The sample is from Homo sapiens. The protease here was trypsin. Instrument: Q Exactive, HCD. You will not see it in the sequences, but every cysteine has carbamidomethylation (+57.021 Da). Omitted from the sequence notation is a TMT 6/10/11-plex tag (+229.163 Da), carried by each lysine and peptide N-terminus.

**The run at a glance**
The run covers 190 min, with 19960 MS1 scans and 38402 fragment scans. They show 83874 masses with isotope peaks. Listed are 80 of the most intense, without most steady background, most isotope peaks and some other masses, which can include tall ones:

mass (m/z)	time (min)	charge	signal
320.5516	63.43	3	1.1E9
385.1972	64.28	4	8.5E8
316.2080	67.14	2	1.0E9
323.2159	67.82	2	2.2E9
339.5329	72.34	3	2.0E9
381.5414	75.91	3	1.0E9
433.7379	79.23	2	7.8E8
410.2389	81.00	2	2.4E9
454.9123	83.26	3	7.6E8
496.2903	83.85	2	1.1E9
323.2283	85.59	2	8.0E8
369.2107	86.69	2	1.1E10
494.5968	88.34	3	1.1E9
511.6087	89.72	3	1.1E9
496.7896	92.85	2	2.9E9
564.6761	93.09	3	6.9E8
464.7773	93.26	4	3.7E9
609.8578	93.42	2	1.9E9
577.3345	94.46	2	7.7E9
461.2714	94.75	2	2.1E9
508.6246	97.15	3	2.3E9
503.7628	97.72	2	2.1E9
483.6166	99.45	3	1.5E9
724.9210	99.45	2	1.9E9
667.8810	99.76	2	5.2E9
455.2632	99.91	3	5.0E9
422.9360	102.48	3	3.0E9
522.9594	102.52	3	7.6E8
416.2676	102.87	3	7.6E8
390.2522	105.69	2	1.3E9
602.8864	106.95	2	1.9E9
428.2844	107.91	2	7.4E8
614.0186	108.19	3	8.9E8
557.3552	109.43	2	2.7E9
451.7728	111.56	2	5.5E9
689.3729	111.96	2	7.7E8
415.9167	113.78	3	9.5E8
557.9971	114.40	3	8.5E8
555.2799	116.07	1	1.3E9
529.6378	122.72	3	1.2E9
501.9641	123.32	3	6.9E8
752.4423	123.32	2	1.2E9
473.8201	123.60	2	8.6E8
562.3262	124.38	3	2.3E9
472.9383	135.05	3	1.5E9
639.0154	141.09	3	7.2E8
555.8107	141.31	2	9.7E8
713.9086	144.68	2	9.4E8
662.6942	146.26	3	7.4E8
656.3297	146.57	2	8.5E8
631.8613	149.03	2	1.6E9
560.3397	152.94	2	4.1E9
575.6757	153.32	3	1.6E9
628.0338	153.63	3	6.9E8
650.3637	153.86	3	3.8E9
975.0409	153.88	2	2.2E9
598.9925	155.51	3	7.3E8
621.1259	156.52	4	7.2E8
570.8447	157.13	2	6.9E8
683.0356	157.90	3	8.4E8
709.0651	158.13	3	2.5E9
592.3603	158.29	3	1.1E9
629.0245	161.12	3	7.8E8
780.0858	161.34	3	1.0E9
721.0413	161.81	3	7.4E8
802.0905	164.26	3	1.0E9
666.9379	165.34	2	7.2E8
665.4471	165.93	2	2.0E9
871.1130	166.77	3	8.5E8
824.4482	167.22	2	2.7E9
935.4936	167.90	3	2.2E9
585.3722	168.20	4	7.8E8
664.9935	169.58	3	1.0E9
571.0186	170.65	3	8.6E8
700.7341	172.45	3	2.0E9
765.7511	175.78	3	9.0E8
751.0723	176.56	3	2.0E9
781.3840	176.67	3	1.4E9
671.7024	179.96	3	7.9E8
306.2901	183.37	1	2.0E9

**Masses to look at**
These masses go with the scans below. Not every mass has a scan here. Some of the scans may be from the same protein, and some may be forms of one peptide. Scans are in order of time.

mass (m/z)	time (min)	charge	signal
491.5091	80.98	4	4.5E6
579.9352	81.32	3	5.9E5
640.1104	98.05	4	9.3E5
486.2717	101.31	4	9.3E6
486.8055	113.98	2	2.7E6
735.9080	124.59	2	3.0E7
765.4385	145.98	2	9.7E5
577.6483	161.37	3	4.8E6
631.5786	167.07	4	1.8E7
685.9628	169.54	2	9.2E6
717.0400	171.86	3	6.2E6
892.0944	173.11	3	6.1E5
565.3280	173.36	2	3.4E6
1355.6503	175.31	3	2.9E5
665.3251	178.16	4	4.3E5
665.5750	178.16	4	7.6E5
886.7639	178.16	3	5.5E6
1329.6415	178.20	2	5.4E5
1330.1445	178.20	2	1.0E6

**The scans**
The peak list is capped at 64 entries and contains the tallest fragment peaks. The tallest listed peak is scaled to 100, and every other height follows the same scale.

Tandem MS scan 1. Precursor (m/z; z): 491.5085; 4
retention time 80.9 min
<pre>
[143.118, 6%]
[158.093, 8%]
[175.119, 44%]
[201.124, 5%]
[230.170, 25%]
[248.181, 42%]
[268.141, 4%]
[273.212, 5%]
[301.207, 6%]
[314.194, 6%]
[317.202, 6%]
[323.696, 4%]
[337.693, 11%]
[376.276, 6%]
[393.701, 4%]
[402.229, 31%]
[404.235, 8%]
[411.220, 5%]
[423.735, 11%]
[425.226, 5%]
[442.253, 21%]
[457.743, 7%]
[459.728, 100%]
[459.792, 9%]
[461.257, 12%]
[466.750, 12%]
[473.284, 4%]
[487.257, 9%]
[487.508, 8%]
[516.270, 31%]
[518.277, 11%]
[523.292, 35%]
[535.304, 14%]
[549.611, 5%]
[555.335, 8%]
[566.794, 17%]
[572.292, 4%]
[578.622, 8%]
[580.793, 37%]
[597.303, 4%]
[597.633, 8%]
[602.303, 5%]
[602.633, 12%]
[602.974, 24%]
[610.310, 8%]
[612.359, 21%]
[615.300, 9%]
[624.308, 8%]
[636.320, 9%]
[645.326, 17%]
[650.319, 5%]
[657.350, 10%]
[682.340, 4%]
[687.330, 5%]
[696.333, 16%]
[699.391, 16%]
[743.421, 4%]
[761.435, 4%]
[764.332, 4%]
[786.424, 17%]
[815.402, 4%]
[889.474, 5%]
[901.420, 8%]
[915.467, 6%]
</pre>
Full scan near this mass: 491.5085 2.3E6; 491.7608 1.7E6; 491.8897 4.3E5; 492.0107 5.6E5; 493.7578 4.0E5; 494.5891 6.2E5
Peptide call: SSGGREDLESSGLQRR
Est. probability: 0.99
Competing matches: none in contention
Fragment assignments: 158.093 (y(1)-NH3) | 175.119 (y(1)) | 230.170 (tag ion) | 314.194 (y(2)-NH3) | 317.202 (b(1)) | 337.693 (b(5)^2) | 393.701 (b(6)-NH3^2) | 402.229 (y(7)^2) | 404.235 (b(2)) | 442.253 (y(3)-NH3) | 457.743 (y(8)-H2O^2) | 459.728 (b(7)^2) | 461.257 (b(3)) | 466.750 (y(8)^2) | 487.257 (prec-NH3^4) | 487.508 (prec-NH3^4 iso1) | 516.270 (b(8)^2) | 518.277 (b(4)) | 523.292 (y(9)^2) | 549.611 (y(15)^3) | 555.335 (y(4)-NH3) | 572.292 (y(10)-NH3^2) | 580.793 (b(9)^2) | 612.359 (y(5)-NH3) | 615.300 (b(10)-H2O^2) | 624.308 (b(10)^2) | 636.320 (y(11)-H2O^2) | 645.326 (y(11)^2) | 657.350 (b(5)-NH3) | 687.330 (b(12)-H2O^2) | 696.333 (b(12)^2) | 699.391 (y(6)-NH3) | 786.424 (y(7)-NH3) | 815.402 (y(15)-NH3^2) | 901.420 (b(7)-NH3) | 915.467 (y(8)-NH3)

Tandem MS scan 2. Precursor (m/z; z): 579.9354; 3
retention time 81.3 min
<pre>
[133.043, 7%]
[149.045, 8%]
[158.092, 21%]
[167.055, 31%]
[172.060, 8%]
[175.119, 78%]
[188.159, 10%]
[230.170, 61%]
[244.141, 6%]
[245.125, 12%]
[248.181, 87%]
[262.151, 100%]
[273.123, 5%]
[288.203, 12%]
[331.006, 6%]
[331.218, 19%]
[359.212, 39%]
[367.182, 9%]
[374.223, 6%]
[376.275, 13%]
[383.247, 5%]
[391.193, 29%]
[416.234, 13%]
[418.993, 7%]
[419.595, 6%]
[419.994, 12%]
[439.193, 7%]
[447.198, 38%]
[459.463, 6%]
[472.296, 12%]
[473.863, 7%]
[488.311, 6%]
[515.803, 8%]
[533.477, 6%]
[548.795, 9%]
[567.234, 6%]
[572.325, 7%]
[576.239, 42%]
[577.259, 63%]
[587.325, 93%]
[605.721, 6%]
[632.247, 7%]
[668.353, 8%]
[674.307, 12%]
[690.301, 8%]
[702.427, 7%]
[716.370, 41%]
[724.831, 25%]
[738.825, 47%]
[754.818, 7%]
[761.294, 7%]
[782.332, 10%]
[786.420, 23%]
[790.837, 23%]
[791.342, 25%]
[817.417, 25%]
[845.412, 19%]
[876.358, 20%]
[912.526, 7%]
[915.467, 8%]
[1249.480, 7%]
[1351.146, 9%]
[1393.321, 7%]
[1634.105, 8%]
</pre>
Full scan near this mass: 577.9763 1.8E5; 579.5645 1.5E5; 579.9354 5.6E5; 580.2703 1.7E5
Peptide call: EIDEECRGEESR
Est. probability: 0.99
Competing matches: none in contention
Fragment assignments: 133.043 (imm. C(cam)) | 158.092 (y(1)-NH3) | 175.119 (y(1)) | 230.170 (tag ion) | 244.141 (y(2)-H2O) | 245.125 (y(2)-NH3) | 262.151 (y(2)) | 331.218 (a(1)) | 359.212 (b(1)) | 367.182 (y(6)^2) | 391.193 (y(3)) | 447.198 (y(7)^2) | 472.296 (b(2)) | 567.234 (y(9)-H2O^2) | 576.239 (y(9)^2) | 577.259 (y(5)) | 587.325 (b(3)) | 674.307 (b(9)^2) | 690.301 (y(11)^2) | 716.370 (b(4)) | 738.825 (b(10)^2) | 782.332 (b(11)^2) | 817.417 (a(5)) | 845.412 (b(5)) | 876.358 (y(7)-NH3) | 1249.480 (y(10)-NH3)

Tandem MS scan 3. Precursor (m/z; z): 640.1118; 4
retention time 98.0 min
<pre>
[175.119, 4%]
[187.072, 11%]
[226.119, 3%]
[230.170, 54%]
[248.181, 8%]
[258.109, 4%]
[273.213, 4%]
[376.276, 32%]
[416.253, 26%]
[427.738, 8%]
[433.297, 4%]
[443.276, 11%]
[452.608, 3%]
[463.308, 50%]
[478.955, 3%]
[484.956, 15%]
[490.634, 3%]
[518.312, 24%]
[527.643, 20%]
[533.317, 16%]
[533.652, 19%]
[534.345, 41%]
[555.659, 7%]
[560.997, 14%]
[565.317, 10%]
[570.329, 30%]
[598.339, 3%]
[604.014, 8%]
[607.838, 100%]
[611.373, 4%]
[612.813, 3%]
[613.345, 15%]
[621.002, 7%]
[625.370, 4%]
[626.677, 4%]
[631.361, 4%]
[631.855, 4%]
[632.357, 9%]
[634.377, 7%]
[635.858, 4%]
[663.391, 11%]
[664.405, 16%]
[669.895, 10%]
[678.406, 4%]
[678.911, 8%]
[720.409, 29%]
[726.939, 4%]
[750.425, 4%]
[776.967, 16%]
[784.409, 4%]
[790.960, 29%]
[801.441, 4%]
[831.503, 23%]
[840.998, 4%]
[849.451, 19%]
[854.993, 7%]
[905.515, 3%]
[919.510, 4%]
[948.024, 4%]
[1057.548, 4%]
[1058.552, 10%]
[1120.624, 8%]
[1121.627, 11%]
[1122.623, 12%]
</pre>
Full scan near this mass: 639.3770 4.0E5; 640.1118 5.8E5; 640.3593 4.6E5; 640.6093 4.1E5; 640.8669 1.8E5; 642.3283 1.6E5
Peptide call: KEDLRPSAPQQEGEASK
Est. probability: 0.99
Competing matches: none in contention
Fragment assignments: 187.072 (internal EG) | 226.119 (internal PQ) | 230.170 (tag ion) | 258.109 (internal QE) | 376.276 (y(1)) | 416.253 (b(3)^2) | 452.608 (b(8)^3) | 463.308 (y(2)) | 484.956 (b(9)^3) | 527.643 (b(10)^3) | 534.345 (y(3)) | 570.329 (b(11)^3) | 613.345 (b(12)^3) | 632.357 (b(13)^3) | 634.377 (b(7)-NH3^2) | 635.858 (prec-NH3^4) | 663.391 (y(4)) | 669.895 (b(8)-NH3^2) | 678.406 (b(8)^2) | 720.409 (y(5)) | 726.939 (b(9)^2) | 790.960 (b(10)^2) | 831.503 (b(3)) | 849.451 (y(6)) | 854.993 (b(11)^2) | 919.510 (b(12)^2) | 948.024 (b(13)^2)

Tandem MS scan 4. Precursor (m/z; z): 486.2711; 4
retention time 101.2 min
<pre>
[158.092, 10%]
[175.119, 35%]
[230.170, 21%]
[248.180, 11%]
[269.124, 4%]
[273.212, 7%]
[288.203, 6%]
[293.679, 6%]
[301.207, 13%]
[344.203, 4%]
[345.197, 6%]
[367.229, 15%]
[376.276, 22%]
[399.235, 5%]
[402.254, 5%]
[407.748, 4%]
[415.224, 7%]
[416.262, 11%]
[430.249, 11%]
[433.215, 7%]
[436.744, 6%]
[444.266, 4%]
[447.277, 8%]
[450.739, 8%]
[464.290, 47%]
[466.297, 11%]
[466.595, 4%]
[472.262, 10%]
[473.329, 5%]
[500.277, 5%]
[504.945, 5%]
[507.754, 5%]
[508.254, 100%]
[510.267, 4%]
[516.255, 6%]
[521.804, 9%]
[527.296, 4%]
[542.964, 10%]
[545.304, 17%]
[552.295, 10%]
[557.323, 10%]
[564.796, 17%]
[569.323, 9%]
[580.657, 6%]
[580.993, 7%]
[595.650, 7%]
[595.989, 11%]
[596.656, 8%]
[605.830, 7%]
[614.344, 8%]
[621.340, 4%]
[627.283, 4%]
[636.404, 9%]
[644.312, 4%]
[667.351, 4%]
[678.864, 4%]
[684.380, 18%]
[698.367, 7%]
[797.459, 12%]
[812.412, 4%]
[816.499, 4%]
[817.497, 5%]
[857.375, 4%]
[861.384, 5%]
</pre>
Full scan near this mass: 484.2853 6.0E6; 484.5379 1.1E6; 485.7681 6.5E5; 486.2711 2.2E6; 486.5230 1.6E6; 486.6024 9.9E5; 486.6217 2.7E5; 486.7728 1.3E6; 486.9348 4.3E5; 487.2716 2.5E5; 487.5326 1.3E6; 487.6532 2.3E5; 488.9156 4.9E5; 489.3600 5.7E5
Peptide call: AERENADIIREQIR
Est. probability: 0.99
Competing matches: none in contention
Fragment assignments: 158.092 (y(1)-NH3) | 175.119 (y(1)) | 230.170 (tag ion) | 273.212 (a(1)) | 288.203 (y(2)) | 293.679 (b(3)^2) | 301.207 (b(1)) | 399.235 (y(3)-NH3) | 402.254 (a(2)) | 407.748 (y(6)^2) | 415.224 (b(5)^2) | 416.262 (y(3)) | 430.249 (b(2)) | 450.739 (b(6)^2) | 464.290 (y(7)^2) | 466.595 (b(10)^3) | 504.945 (y(12)^3) | 508.254 (b(7)^2) | 521.804 (y(8)^2) | 527.296 (y(4)-H2O) | 545.304 (y(4)) | 552.295 (b(12)^3) | 557.323 (y(9)^2) | 564.796 (b(8)^2) | 569.323 (b(3)-NH3) | 605.830 (y(10)-NH3^2) | 614.344 (y(10)^2) | 621.340 (b(9)^2) | 678.864 (y(11)^2) | 684.380 (y(5)-NH3) | 698.367 (b(4)-NH3) | 797.459 (y(6)-NH3) | 812.412 (b(5)-NH3)

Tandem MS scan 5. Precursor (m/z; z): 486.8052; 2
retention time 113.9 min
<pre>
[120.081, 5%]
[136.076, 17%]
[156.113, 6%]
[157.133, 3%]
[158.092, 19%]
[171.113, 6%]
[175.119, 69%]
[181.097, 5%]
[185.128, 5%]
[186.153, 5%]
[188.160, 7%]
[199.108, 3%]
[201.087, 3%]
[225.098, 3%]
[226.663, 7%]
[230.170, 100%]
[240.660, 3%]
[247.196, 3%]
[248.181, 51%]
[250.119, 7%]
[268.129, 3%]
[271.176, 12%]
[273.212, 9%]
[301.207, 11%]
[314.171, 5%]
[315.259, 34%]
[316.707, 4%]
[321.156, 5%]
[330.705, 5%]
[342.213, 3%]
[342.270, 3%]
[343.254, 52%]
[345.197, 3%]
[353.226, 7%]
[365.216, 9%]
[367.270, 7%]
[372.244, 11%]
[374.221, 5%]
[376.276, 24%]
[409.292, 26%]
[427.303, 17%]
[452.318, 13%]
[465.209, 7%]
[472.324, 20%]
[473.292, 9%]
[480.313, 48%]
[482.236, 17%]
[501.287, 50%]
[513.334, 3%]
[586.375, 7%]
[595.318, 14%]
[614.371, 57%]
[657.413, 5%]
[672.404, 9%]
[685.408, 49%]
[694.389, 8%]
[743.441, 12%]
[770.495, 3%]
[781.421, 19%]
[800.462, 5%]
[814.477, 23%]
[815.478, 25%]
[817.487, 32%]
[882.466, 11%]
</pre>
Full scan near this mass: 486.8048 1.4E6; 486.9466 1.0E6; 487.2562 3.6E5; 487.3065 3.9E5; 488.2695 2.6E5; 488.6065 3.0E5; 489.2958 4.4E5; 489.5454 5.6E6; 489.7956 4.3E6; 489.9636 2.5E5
Peptide call: AAELALR
Est. probability: 0.95
Competing matches: none in contention
Fragment assignments: 158.092 (y(1)-NH3) | 175.119 (y(1)) | 230.170 (tag ion) | 271.176 (y(2)-NH3) | 273.212 (a(1)) | 301.207 (b(1)) | 314.171 (internal AEL) | 342.213 (y(3)-NH3) | 372.244 (b(2)) | 472.324 (y(4)) | 473.292 (a(3)) | 501.287 (b(3)) | 586.375 (a(4)) | 614.371 (b(4)) | 657.413 (a(5)) | 672.404 (y(6)) | 685.408 (b(5))

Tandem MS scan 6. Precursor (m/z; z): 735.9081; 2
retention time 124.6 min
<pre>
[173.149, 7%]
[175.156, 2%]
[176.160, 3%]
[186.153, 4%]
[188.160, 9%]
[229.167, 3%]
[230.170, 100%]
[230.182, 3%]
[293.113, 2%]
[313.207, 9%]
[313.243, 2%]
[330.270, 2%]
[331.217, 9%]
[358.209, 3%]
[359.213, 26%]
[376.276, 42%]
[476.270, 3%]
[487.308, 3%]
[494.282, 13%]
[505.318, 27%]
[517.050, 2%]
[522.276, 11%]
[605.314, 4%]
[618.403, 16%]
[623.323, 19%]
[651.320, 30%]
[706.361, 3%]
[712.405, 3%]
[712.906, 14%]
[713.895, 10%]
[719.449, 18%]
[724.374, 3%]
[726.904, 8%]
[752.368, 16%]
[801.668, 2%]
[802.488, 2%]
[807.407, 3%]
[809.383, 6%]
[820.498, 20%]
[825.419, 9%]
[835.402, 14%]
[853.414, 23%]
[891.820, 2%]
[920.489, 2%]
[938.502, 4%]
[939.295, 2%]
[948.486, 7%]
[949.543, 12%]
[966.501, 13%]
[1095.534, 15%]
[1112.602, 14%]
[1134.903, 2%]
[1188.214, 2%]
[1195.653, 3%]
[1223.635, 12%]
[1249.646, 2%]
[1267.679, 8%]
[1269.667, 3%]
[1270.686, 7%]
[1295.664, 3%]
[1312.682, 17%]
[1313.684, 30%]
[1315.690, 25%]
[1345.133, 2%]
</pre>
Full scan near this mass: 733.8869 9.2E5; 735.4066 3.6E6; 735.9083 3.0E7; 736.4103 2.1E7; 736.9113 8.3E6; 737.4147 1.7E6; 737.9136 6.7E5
Peptide call: EYEIHHGK
Est. probability: 0.80
Competing matches: none in contention
Fragment assignments: 230.170 (tag ion) | 331.217 (a(1)) | 359.213 (b(1)) | 376.276 (y(1)) | 494.282 (a(2)) | 522.276 (b(2)) | 623.323 (a(3)) | 651.320 (b(3)) | 726.904 (prec-H2O^2) | 820.498 (y(5)) | 949.543 (y(6)) | 1095.534 (b(7)) | 1112.602 (y(7))

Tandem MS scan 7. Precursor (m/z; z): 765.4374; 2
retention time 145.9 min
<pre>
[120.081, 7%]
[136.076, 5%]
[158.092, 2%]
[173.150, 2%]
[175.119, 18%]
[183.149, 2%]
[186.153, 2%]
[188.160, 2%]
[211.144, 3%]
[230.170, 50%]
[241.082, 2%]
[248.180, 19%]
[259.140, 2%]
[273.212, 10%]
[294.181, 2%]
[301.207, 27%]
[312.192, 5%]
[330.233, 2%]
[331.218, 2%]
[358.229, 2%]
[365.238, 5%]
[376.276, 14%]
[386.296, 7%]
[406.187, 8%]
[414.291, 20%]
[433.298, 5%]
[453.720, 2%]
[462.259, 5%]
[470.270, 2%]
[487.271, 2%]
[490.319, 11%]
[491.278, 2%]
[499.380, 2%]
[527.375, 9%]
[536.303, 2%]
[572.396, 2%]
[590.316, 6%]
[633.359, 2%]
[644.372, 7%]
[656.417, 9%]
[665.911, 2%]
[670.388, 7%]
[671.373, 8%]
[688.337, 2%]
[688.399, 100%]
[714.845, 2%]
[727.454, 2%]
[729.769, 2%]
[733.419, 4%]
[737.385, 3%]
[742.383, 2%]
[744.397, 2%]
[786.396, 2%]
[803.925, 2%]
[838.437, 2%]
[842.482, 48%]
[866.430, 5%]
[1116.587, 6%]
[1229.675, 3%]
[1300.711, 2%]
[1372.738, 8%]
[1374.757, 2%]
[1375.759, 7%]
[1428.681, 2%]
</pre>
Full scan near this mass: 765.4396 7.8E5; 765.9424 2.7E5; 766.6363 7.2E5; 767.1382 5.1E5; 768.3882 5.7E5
Peptide call: AIIEADPLTTTR
Est. probability: 0.98
Competing matches: none in contention
Fragment assignments: 158.092 (y(1)-NH3) | 175.119 (y(1)) | 183.149 (internal PL-CO) | 211.144 (internal PL) | 230.170 (tag ion) | 259.140 (y(2)-NH3) | 273.212 (a(1)) | 294.181 (internal PLT-H2O) | 301.207 (b(1)) | 312.192 (internal PLT) | 386.296 (a(2)) | 414.291 (b(2)) | 499.380 (a(3)) | 527.375 (b(3)) | 656.417 (b(4)) | 670.388 (y(6)-H2O) | 671.373 (y(6)-NH3) | 688.399 (y(6)) | 727.454 (b(5)) | 786.396 (y(7)-NH3) | 842.482 (b(6)) | 1116.587 (y(10)) | 1229.675 (y(11))

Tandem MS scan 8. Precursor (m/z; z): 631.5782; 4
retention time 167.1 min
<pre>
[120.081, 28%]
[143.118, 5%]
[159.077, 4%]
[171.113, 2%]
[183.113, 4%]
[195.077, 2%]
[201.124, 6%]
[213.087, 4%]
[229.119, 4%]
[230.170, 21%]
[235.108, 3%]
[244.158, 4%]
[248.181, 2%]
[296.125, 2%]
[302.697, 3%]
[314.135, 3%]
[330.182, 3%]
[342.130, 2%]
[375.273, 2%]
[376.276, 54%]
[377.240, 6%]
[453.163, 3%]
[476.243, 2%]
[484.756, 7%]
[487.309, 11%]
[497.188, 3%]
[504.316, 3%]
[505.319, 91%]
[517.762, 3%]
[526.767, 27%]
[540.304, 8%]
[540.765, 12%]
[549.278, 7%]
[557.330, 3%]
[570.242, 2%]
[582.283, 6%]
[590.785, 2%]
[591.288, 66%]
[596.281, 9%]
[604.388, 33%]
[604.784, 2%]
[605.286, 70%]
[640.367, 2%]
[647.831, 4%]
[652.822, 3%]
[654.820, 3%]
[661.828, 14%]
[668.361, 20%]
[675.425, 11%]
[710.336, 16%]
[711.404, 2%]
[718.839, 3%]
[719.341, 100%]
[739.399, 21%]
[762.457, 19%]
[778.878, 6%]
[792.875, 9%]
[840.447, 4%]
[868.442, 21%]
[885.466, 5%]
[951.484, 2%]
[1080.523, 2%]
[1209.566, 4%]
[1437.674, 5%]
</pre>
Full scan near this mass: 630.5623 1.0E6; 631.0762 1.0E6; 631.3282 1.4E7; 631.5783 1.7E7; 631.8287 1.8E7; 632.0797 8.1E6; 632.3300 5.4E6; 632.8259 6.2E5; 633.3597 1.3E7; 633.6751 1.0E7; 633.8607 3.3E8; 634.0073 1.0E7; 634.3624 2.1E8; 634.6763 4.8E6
Peptide call: FYQAEM(ox)EELDFISAVEK
Est. probability: 0.90
Competing matches: none in contention
Fragment assignments: 120.081 (imm. F) | 143.118 (internal AV-CO) | 159.077 (internal SA) | 171.113 (internal AV) | 183.113 (internal IS-H2O) | 201.124 (internal IS) | 229.119 (internal LD) | 230.170 (tag ion) | 244.158 (y(2)-H2O^2) | 302.697 (y(3)^2) | 376.276 (y(1)) | 377.240 (b(1)) | 487.309 (y(2)-H2O) | 505.319 (y(2)) | 540.304 (b(2)) | 604.388 (y(3)) | 640.367 (a(3)) | 668.361 (b(3)) | 675.425 (y(4)) | 711.404 (a(4)) | 739.399 (b(4)) | 762.457 (y(5)) | 840.447 (a(5)) | 868.442 (b(5)) | 951.484 (b(6)-CH4SO) | 1080.523 (b(7)-CH4SO) | 1209.566 (b(8)-CH4SO) | 1437.674 (b(10)-CH4SO)

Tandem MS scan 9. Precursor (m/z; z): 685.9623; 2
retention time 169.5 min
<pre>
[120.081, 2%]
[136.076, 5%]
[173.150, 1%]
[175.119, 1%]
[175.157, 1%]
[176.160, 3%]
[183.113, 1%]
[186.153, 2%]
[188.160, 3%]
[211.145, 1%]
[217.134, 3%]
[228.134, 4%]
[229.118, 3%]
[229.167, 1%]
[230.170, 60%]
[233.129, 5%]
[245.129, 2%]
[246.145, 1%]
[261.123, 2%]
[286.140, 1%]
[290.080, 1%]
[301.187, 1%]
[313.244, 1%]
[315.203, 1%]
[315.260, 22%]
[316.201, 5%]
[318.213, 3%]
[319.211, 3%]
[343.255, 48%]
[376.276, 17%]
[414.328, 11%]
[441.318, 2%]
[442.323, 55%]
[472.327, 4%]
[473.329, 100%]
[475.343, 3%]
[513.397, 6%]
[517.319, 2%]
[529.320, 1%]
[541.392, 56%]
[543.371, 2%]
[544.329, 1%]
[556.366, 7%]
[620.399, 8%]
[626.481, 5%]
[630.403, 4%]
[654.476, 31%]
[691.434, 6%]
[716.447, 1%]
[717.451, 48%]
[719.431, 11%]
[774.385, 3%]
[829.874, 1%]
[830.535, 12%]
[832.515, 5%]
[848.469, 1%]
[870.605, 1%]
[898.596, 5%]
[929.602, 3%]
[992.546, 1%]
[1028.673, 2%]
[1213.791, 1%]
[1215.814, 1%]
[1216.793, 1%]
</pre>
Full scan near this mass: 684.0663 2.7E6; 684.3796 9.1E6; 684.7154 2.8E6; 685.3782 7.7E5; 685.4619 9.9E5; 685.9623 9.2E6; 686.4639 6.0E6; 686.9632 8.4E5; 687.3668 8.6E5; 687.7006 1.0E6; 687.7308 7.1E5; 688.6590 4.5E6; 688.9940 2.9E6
Peptide call: LVVLPFPK
Est. probability: 0.99
Competing matches: none in contention
Fragment assignments: 120.081 (imm. F) | 211.145 (internal LP) | 217.134 (internal PF-CO) | 230.170 (tag ion) | 245.129 (internal PF) | 315.260 (a(1)) | 343.255 (b(1)) | 376.276 (y(1)) | 414.328 (a(2)) | 442.323 (b(2)) | 473.329 (y(2)) | 513.397 (a(3)) | 541.392 (b(3)) | 620.399 (y(3)) | 626.481 (a(4)) | 654.476 (b(4)) | 717.451 (y(4)) | 830.535 (y(5)) | 870.605 (a(6)) | 898.596 (b(6)) | 929.602 (y(6)) | 1028.673 (y(7))

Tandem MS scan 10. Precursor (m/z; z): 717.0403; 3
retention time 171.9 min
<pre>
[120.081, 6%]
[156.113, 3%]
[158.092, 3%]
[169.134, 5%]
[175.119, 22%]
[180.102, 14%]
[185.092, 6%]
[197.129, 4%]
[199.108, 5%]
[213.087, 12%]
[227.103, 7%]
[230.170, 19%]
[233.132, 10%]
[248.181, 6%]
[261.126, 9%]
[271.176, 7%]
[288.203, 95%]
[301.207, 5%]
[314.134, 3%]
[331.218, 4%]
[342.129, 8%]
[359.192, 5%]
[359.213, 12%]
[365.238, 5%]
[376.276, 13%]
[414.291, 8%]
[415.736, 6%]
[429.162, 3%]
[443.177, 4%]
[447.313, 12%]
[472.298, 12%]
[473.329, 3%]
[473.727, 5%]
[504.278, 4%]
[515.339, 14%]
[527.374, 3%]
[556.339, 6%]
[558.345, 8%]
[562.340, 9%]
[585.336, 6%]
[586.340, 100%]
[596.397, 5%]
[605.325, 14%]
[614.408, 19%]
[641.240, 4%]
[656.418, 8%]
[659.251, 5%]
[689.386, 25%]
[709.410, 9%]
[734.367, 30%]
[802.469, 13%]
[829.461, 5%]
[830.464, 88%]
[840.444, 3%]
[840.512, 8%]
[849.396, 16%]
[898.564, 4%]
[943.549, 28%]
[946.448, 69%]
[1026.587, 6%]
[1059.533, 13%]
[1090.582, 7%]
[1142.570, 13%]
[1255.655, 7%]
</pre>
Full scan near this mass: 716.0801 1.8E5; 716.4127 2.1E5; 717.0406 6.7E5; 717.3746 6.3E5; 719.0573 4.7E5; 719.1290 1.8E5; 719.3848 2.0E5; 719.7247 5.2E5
Peptide call: ELNMIIM(ox)LPDETTDLR
Est. probability: 0.99
Competing matches: none in contention
Fragment assignments: 158.092 (y(1)-NH3) | 175.119 (y(1)) | 185.092 (internal PD-CO) | 213.087 (internal PD) | 230.170 (tag ion) | 233.132 (internal IM(ox)-CO) | 261.126 (internal IM(ox)) | 271.176 (y(2)-NH3) | 288.203 (y(2)) | 331.218 (a(1)) | 342.129 (internal PDE) | 359.213 (b(1)) | 443.177 (internal PDET) | 472.298 (b(2)) | 473.727 (y(8)^2) | 504.278 (y(4)) | 558.345 (a(3)) | 586.340 (b(3)) | 605.325 (y(5)) | 659.251 (internal PDETTD) | 734.367 (y(6)) | 802.469 (a(5)) | 830.464 (b(5)) | 849.396 (y(7)) | 943.549 (b(6)) | 946.448 (y(8)) | 1026.587 (b(7)-CH4SO) | 1059.533 (y(9)) | 1090.582 (b(7)) | 1142.570 (y(10)-CH4SO) | 1255.655 (y(11)-CH4SO)

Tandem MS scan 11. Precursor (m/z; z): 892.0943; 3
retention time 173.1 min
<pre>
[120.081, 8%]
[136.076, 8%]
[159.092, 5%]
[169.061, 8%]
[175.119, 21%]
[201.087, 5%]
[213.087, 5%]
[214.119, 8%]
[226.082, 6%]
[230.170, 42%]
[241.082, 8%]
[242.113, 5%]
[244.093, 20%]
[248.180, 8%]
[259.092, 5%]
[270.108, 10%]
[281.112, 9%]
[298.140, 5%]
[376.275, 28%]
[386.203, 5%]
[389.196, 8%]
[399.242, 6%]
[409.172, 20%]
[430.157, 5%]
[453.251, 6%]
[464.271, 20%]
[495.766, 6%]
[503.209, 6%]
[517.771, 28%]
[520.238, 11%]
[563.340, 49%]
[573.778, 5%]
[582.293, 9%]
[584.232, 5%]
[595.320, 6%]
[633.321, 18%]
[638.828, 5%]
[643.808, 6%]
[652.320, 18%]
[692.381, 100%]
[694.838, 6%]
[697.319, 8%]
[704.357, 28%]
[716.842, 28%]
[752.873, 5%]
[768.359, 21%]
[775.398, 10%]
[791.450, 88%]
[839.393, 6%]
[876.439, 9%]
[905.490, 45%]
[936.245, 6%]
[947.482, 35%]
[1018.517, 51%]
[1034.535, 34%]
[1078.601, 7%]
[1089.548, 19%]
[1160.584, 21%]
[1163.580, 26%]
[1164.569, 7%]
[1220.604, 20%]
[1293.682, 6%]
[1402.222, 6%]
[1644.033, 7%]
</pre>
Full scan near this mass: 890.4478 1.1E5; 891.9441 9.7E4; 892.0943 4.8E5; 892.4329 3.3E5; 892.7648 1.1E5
Peptide call: SFVEVNEEGTEAAAATAAIMMM(ox)R
Est. probability: 0.35
Competing matches: SFVEVNEEGTEAAAATAAIMM(ox)MR (0.35); SFVEVNEEGTEAAAATAAIM(ox)MMR (0.25)
The fragments leave the site open.
Fragment assignments (best match): 120.081 (imm. F) | 175.119 (y(1)) | 201.087 (internal EA) | 214.119 (internal VN) | 226.082 (internal NE-H2O) | 230.170 (tag ion) | 241.082 (internal EE-H2O) | 244.093 (internal NE) | 259.092 (internal EE) | 389.196 (y(3)-CH4SO) | 430.157 (internal NEEG) | 464.271 (b(2)) | 520.238 (y(4)-CH4SO) | 563.340 (b(3)) | 584.232 (y(4)) | 633.321 (y(5)-CH4SO) | 692.381 (b(4)) | 697.319 (y(5)) | 704.357 (y(6)-CH4SO) | 768.359 (y(6)) | 775.398 (y(7)-CH4SO) | 791.450 (b(5)) | 839.393 (y(7)) | 876.439 (y(8)-CH4SO) | 905.490 (b(6)) | 947.482 (y(9)-CH4SO) | 1018.517 (y(10)-CH4SO) | 1034.535 (b(7)) | 1089.548 (y(11)-CH4SO) | 1160.584 (y(12)-CH4SO) | 1163.580 (b(8)) | 1220.604 (b(9))

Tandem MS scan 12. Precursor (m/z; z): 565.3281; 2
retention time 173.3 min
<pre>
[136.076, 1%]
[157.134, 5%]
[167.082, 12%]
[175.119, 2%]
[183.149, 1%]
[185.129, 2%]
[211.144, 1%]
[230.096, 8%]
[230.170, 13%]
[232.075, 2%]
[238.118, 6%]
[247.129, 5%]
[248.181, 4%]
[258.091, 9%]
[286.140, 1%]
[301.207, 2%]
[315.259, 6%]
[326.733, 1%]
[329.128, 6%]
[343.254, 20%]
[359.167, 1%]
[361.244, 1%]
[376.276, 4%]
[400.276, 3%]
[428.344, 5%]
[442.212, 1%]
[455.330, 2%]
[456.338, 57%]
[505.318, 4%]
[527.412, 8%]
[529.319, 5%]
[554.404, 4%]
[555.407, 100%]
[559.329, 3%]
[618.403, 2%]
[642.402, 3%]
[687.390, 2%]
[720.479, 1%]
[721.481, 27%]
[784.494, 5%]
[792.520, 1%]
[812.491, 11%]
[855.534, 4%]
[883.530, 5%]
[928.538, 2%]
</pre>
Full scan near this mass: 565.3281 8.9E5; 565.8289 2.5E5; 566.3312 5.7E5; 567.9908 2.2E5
Peptide call: LLVPCALD
Est. probability: 0.95
Competing matches: none in contention
Fragment assignments: 157.134 (internal AL-CO) | 185.129 (internal AL) | 230.096 (internal PC-CO) | 230.170 (tag ion) | 232.075 (internal CA) | 247.129 (y(2)) | 258.091 (internal PC) | 315.259 (a(1)) | 329.128 (internal PCA) | 343.254 (b(1)) | 428.344 (a(2)) | 442.212 (internal PCAL) | 456.338 (b(2)) | 527.412 (a(3)) | 555.407 (b(3)) | 784.494 (a(5)) | 812.491 (b(5)) | 855.534 (a(6)) | 883.530 (b(6))

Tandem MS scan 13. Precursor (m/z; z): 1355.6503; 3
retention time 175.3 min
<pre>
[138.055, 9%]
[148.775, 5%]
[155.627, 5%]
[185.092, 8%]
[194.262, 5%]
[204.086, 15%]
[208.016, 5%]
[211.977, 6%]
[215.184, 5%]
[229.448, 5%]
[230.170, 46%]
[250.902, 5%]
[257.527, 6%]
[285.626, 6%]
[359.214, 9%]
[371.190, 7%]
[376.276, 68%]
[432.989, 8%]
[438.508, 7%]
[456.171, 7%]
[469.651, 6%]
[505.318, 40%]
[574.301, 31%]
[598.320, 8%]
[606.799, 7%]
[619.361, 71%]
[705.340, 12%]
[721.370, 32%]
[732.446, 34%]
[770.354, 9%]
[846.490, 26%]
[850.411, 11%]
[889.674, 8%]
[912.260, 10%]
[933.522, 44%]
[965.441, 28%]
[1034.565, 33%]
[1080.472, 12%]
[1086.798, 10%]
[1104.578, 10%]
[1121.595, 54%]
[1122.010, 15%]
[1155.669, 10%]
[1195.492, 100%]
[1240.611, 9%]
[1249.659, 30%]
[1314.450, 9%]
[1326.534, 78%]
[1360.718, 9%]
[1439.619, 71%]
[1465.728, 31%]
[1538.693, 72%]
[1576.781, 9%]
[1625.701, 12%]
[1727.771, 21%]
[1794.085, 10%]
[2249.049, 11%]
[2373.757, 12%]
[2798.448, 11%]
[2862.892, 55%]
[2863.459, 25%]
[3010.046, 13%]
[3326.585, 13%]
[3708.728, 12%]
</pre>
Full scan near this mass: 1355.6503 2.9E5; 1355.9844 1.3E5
Peptide call: EGSAFEDDDMLVSTTTSNLLLESEQSTSNLNEK isolated at M+2
Est. probability: 0.60
Competing matches: EGSAFEDDDMLVSTTTSN(deam)LLLESEQSTSNLNEK isolated at M+1 (0.30)
A deamidated peptide is hard to tell from a heavier isotope of the unmodified one.
Fragment assignments (best match): 230.170 (tag ion) | 359.214 (b(1)) | 376.276 (y(1)) | 505.318 (y(2)) | 574.301 (b(4)) | 619.361 (y(3)) | 721.370 (b(5)) | 732.446 (y(4)) | 846.490 (y(5)) | 850.411 (b(6)) | 933.522 (y(6)) | 965.441 (b(7)) | 1034.565 (y(7)) | 1080.472 (b(8)) | 1104.578 (y(8)-NH3) | 1121.595 (y(8)) | 1195.492 (b(9)) | 1249.659 (y(9)) | 1326.534 (b(10)) | 1360.718 (y(23)-NH3^2) | 1439.619 (b(11)) | 1465.728 (y(11)) | 1538.693 (b(12)) | 1576.781 (y(12)-H2O) | 1625.701 (b(13))

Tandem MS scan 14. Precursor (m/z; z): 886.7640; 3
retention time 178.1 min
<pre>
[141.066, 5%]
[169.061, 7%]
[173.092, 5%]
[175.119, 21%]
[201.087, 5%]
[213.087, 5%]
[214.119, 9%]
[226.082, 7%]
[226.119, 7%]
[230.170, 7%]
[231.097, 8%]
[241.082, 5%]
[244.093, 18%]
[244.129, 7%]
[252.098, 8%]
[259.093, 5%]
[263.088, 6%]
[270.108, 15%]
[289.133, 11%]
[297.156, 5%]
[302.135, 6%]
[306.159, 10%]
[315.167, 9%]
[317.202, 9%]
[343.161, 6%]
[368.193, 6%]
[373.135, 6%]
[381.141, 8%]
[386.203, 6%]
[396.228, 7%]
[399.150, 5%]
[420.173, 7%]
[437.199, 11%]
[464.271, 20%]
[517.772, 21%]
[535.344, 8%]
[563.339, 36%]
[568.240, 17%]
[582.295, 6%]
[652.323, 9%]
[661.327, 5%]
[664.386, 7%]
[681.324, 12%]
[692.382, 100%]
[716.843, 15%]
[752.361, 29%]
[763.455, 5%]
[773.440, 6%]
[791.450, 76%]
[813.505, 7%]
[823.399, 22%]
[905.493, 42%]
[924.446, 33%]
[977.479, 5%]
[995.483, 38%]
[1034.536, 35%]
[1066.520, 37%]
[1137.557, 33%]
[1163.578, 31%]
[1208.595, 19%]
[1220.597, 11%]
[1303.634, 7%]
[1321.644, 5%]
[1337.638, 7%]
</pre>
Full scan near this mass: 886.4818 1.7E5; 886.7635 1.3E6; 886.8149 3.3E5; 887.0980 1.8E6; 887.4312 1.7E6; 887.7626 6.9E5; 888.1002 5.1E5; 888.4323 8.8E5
Peptide call: SFVEVNEEGTEAAAATAAIMMMR
Est. probability: 0.99
Competing matches: none in contention
Fragment assignments: 173.092 (internal AT) | 175.119 (y(1)) | 201.087 (internal EA) | 213.087 (internal TE-H2O) | 214.119 (internal VN) | 226.082 (internal NE-H2O) | 226.119 (internal AAT-H2O) | 230.170 (tag ion) | 231.097 (internal TE) | 241.082 (internal EE-H2O) | 244.093 (internal NE) | 244.129 (internal AAT) | 259.093 (internal EE) | 263.088 (internal MM) | 289.133 (y(2)-NH3) | 302.135 (internal TEA) | 306.159 (y(2)) | 315.167 (internal AAAT) | 317.202 (b(1)) | 343.161 (internal EVN) | 373.135 (internal NEE) | 420.173 (y(3)-NH3) | 437.199 (y(3)) | 464.271 (b(2)) | 535.344 (a(3)) | 563.339 (b(3)) | 568.240 (y(4)) | 664.386 (a(4)) | 681.324 (y(5)) | 692.382 (b(4)) | 752.361 (y(6)) | 763.455 (a(5)) | 773.440 (b(5)-H2O) | 791.450 (b(5)) | 823.399 (y(7)) | 905.493 (b(6)) | 924.446 (y(8)) | 977.479 (y(9)-H2O) | 995.483 (y(9)) | 1034.536 (b(7)) | 1066.520 (y(10)) | 1137.557 (y(11)) | 1163.578 (b(8)) | 1208.595 (y(12)) | 1220.597 (b(9)) | 1303.634 (b(10)-H2O) | 1321.644 (b(10)) | 1337.638 (y(13))

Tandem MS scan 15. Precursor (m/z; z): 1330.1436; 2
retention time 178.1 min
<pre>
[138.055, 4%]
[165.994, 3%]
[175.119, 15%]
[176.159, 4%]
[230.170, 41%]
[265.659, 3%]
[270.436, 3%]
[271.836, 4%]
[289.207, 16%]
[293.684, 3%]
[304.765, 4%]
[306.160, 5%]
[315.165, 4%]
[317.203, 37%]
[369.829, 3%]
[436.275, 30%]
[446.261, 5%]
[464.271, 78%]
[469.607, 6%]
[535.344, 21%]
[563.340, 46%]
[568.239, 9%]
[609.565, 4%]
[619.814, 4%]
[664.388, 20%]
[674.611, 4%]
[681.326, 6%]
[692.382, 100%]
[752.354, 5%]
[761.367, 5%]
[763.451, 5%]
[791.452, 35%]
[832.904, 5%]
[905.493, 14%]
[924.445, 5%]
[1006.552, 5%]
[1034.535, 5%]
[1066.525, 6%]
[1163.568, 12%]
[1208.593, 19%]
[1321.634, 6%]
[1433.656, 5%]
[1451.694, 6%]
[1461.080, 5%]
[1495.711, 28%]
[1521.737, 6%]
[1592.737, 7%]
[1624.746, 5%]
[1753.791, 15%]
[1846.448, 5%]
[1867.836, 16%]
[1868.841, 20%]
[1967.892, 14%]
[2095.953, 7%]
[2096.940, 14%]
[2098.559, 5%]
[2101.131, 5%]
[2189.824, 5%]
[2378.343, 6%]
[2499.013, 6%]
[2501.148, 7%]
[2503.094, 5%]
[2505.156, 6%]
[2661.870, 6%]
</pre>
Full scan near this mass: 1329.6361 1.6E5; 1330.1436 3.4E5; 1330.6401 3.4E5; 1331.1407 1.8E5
Peptide call: SFVEVNEEGTEAAAATAAIMMMR isolated at M+1
Est. probability: 0.99
Competing matches: none in contention
Fragment assignments: 175.119 (y(1)) | 230.170 (tag ion) | 289.207 (a(1)) | 306.160 (y(2)) | 315.165 (internal AAAT) | 317.203 (b(1)) | 436.275 (a(2)) | 446.261 (b(2)-H2O) | 464.271 (b(2)) | 535.344 (a(3)) | 563.340 (b(3)) | 568.239 (y(4)) | 664.388 (a(4)) | 681.326 (y(5)) | 692.382 (b(4)) | 752.354 (y(6)) | 763.451 (a(5)) | 791.452 (b(5)) | 905.493 (b(6)) | 924.445 (y(8)) | 1034.535 (b(7)) | 1066.525 (y(10)) | 1163.568 (b(8)) | 1208.593 (y(12)) | 1321.634 (b(10)) | 1433.656 (b(11)-NH3) | 1495.711 (y(15)) | 1521.737 (b(12)) | 1624.746 (y(16)) | 1753.791 (y(17)) | 1867.836 (y(18)) | 1868.841 (y(18) iso1) | 2095.953 (y(20)) | 2096.940 (y(20) iso1)

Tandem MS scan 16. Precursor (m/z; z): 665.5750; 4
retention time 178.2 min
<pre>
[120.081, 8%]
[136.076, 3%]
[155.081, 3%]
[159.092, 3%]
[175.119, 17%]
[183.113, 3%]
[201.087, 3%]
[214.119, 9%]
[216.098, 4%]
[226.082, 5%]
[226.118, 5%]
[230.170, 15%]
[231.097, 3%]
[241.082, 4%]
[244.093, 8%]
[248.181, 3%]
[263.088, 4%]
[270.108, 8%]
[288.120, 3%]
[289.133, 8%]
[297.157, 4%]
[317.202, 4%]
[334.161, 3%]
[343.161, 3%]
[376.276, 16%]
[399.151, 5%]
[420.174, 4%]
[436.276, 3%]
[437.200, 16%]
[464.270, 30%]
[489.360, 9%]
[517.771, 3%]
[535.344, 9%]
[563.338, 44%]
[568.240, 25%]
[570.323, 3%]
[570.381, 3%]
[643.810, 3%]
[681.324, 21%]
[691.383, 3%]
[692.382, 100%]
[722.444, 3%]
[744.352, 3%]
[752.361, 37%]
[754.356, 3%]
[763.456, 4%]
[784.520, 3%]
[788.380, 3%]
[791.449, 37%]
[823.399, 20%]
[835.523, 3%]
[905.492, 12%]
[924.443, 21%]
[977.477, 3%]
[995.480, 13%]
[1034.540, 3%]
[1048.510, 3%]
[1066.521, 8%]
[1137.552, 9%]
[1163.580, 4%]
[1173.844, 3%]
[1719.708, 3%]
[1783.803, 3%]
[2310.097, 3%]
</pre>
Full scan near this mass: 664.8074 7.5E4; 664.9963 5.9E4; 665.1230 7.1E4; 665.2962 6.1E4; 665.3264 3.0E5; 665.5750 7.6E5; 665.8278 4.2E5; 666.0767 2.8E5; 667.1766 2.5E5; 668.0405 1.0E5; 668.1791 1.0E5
Peptide call: SFVEVNEEGTEAAAATAAIMMMR isolated at M+1
Est. probability: 0.99
Competing matches: none in contention
Fragment assignments: 120.081 (imm. F) | 175.119 (y(1)) | 201.087 (internal EA) | 214.119 (internal VN) | 216.098 (internal NE-CO) | 226.082 (internal NE-H2O) | 230.170 (tag ion) | 231.097 (internal TE) | 244.093 (internal NE) | 263.088 (internal MM) | 270.108 (internal EGT-H2O) | 288.120 (internal EGT) | 289.133 (y(2)-NH3) | 317.202 (b(1)) | 343.161 (internal EVN) | 420.174 (y(3)-NH3) | 436.276 (a(2)) | 437.200 (y(3)) | 464.270 (b(2)) | 535.344 (a(3)) | 563.338 (b(3)) | 568.240 (y(4)) | 681.324 (y(5)) | 692.382 (b(4)) | 752.361 (y(6)) | 763.456 (a(5)) | 791.449 (b(5)) | 823.399 (y(7)) | 905.492 (b(6)) | 924.443 (y(8)) | 977.477 (y(9)-H2O) | 995.480 (y(9)) | 1034.540 (b(7)) | 1048.510 (y(10)-H2O) | 1066.521 (y(10)) | 1137.552 (y(11)) | 1163.580 (b(8))

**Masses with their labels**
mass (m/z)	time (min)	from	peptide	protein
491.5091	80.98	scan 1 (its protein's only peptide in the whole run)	SSGGREDLESSGLQRR	JPT1 (rests on one peptide)
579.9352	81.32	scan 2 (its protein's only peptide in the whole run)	EIDEECRGEESR	AFAP1L2 (rests on one peptide)
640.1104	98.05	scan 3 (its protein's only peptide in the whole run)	KEDLRPSAPQQEGEASK	SNCG (rests on one peptide)
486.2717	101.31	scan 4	AERENADIIREQIR	ATAD3A (or a close relative)
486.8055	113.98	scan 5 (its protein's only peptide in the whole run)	AAELALR	ADARB2 (rests on one peptide)
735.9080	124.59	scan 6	EYEIHHGK (uncertain)	DNAJC10, if the peptide is right
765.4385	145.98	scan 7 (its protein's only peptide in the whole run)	AIIEADPLTTTR	SETMAR (rests on one peptide)
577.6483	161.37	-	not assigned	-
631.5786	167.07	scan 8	FYQAEM(ox)EELDFISAVEK	SERPINB6
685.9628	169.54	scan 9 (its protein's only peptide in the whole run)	LVVLPFPK	FETUB (rests on one peptide)
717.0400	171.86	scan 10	ELNMIIM(ox)LPDETTDLR	SERPINB6
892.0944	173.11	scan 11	SFVEVNEEGTEAAAATAAIMMM(ox)R (site uncertain)	SERPINB6
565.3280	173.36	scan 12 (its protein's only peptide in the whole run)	LLVPCALD	UBA2 (rests on one peptide)
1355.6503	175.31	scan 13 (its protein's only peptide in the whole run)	EGSAFEDDDMLVSTTTSNLLLESEQSTSNLNEK isolated at M+2 (uncertain)	RAD21 (rests on one peptide)
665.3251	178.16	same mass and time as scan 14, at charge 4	SFVEVNEEGTEAAAATAAIMMMR	SERPINB6
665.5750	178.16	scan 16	SFVEVNEEGTEAAAATAAIMMMR isolated at M+1	SERPINB6
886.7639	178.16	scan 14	SFVEVNEEGTEAAAATAAIMMMR	SERPINB6
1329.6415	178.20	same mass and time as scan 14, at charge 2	SFVEVNEEGTEAAAATAAIMMMR	SERPINB6
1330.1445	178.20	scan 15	SFVEVNEEGTEAAAATAAIMMMR isolated at M+1	SERPINB6

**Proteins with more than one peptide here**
- Scans 8, 10, 11, 14, 15 and 16: 3 peptides of Serpin B6 (SERPINB6, P35237). These scans cover residues 113-129, 227-242 and 319-341 of its 376 residues.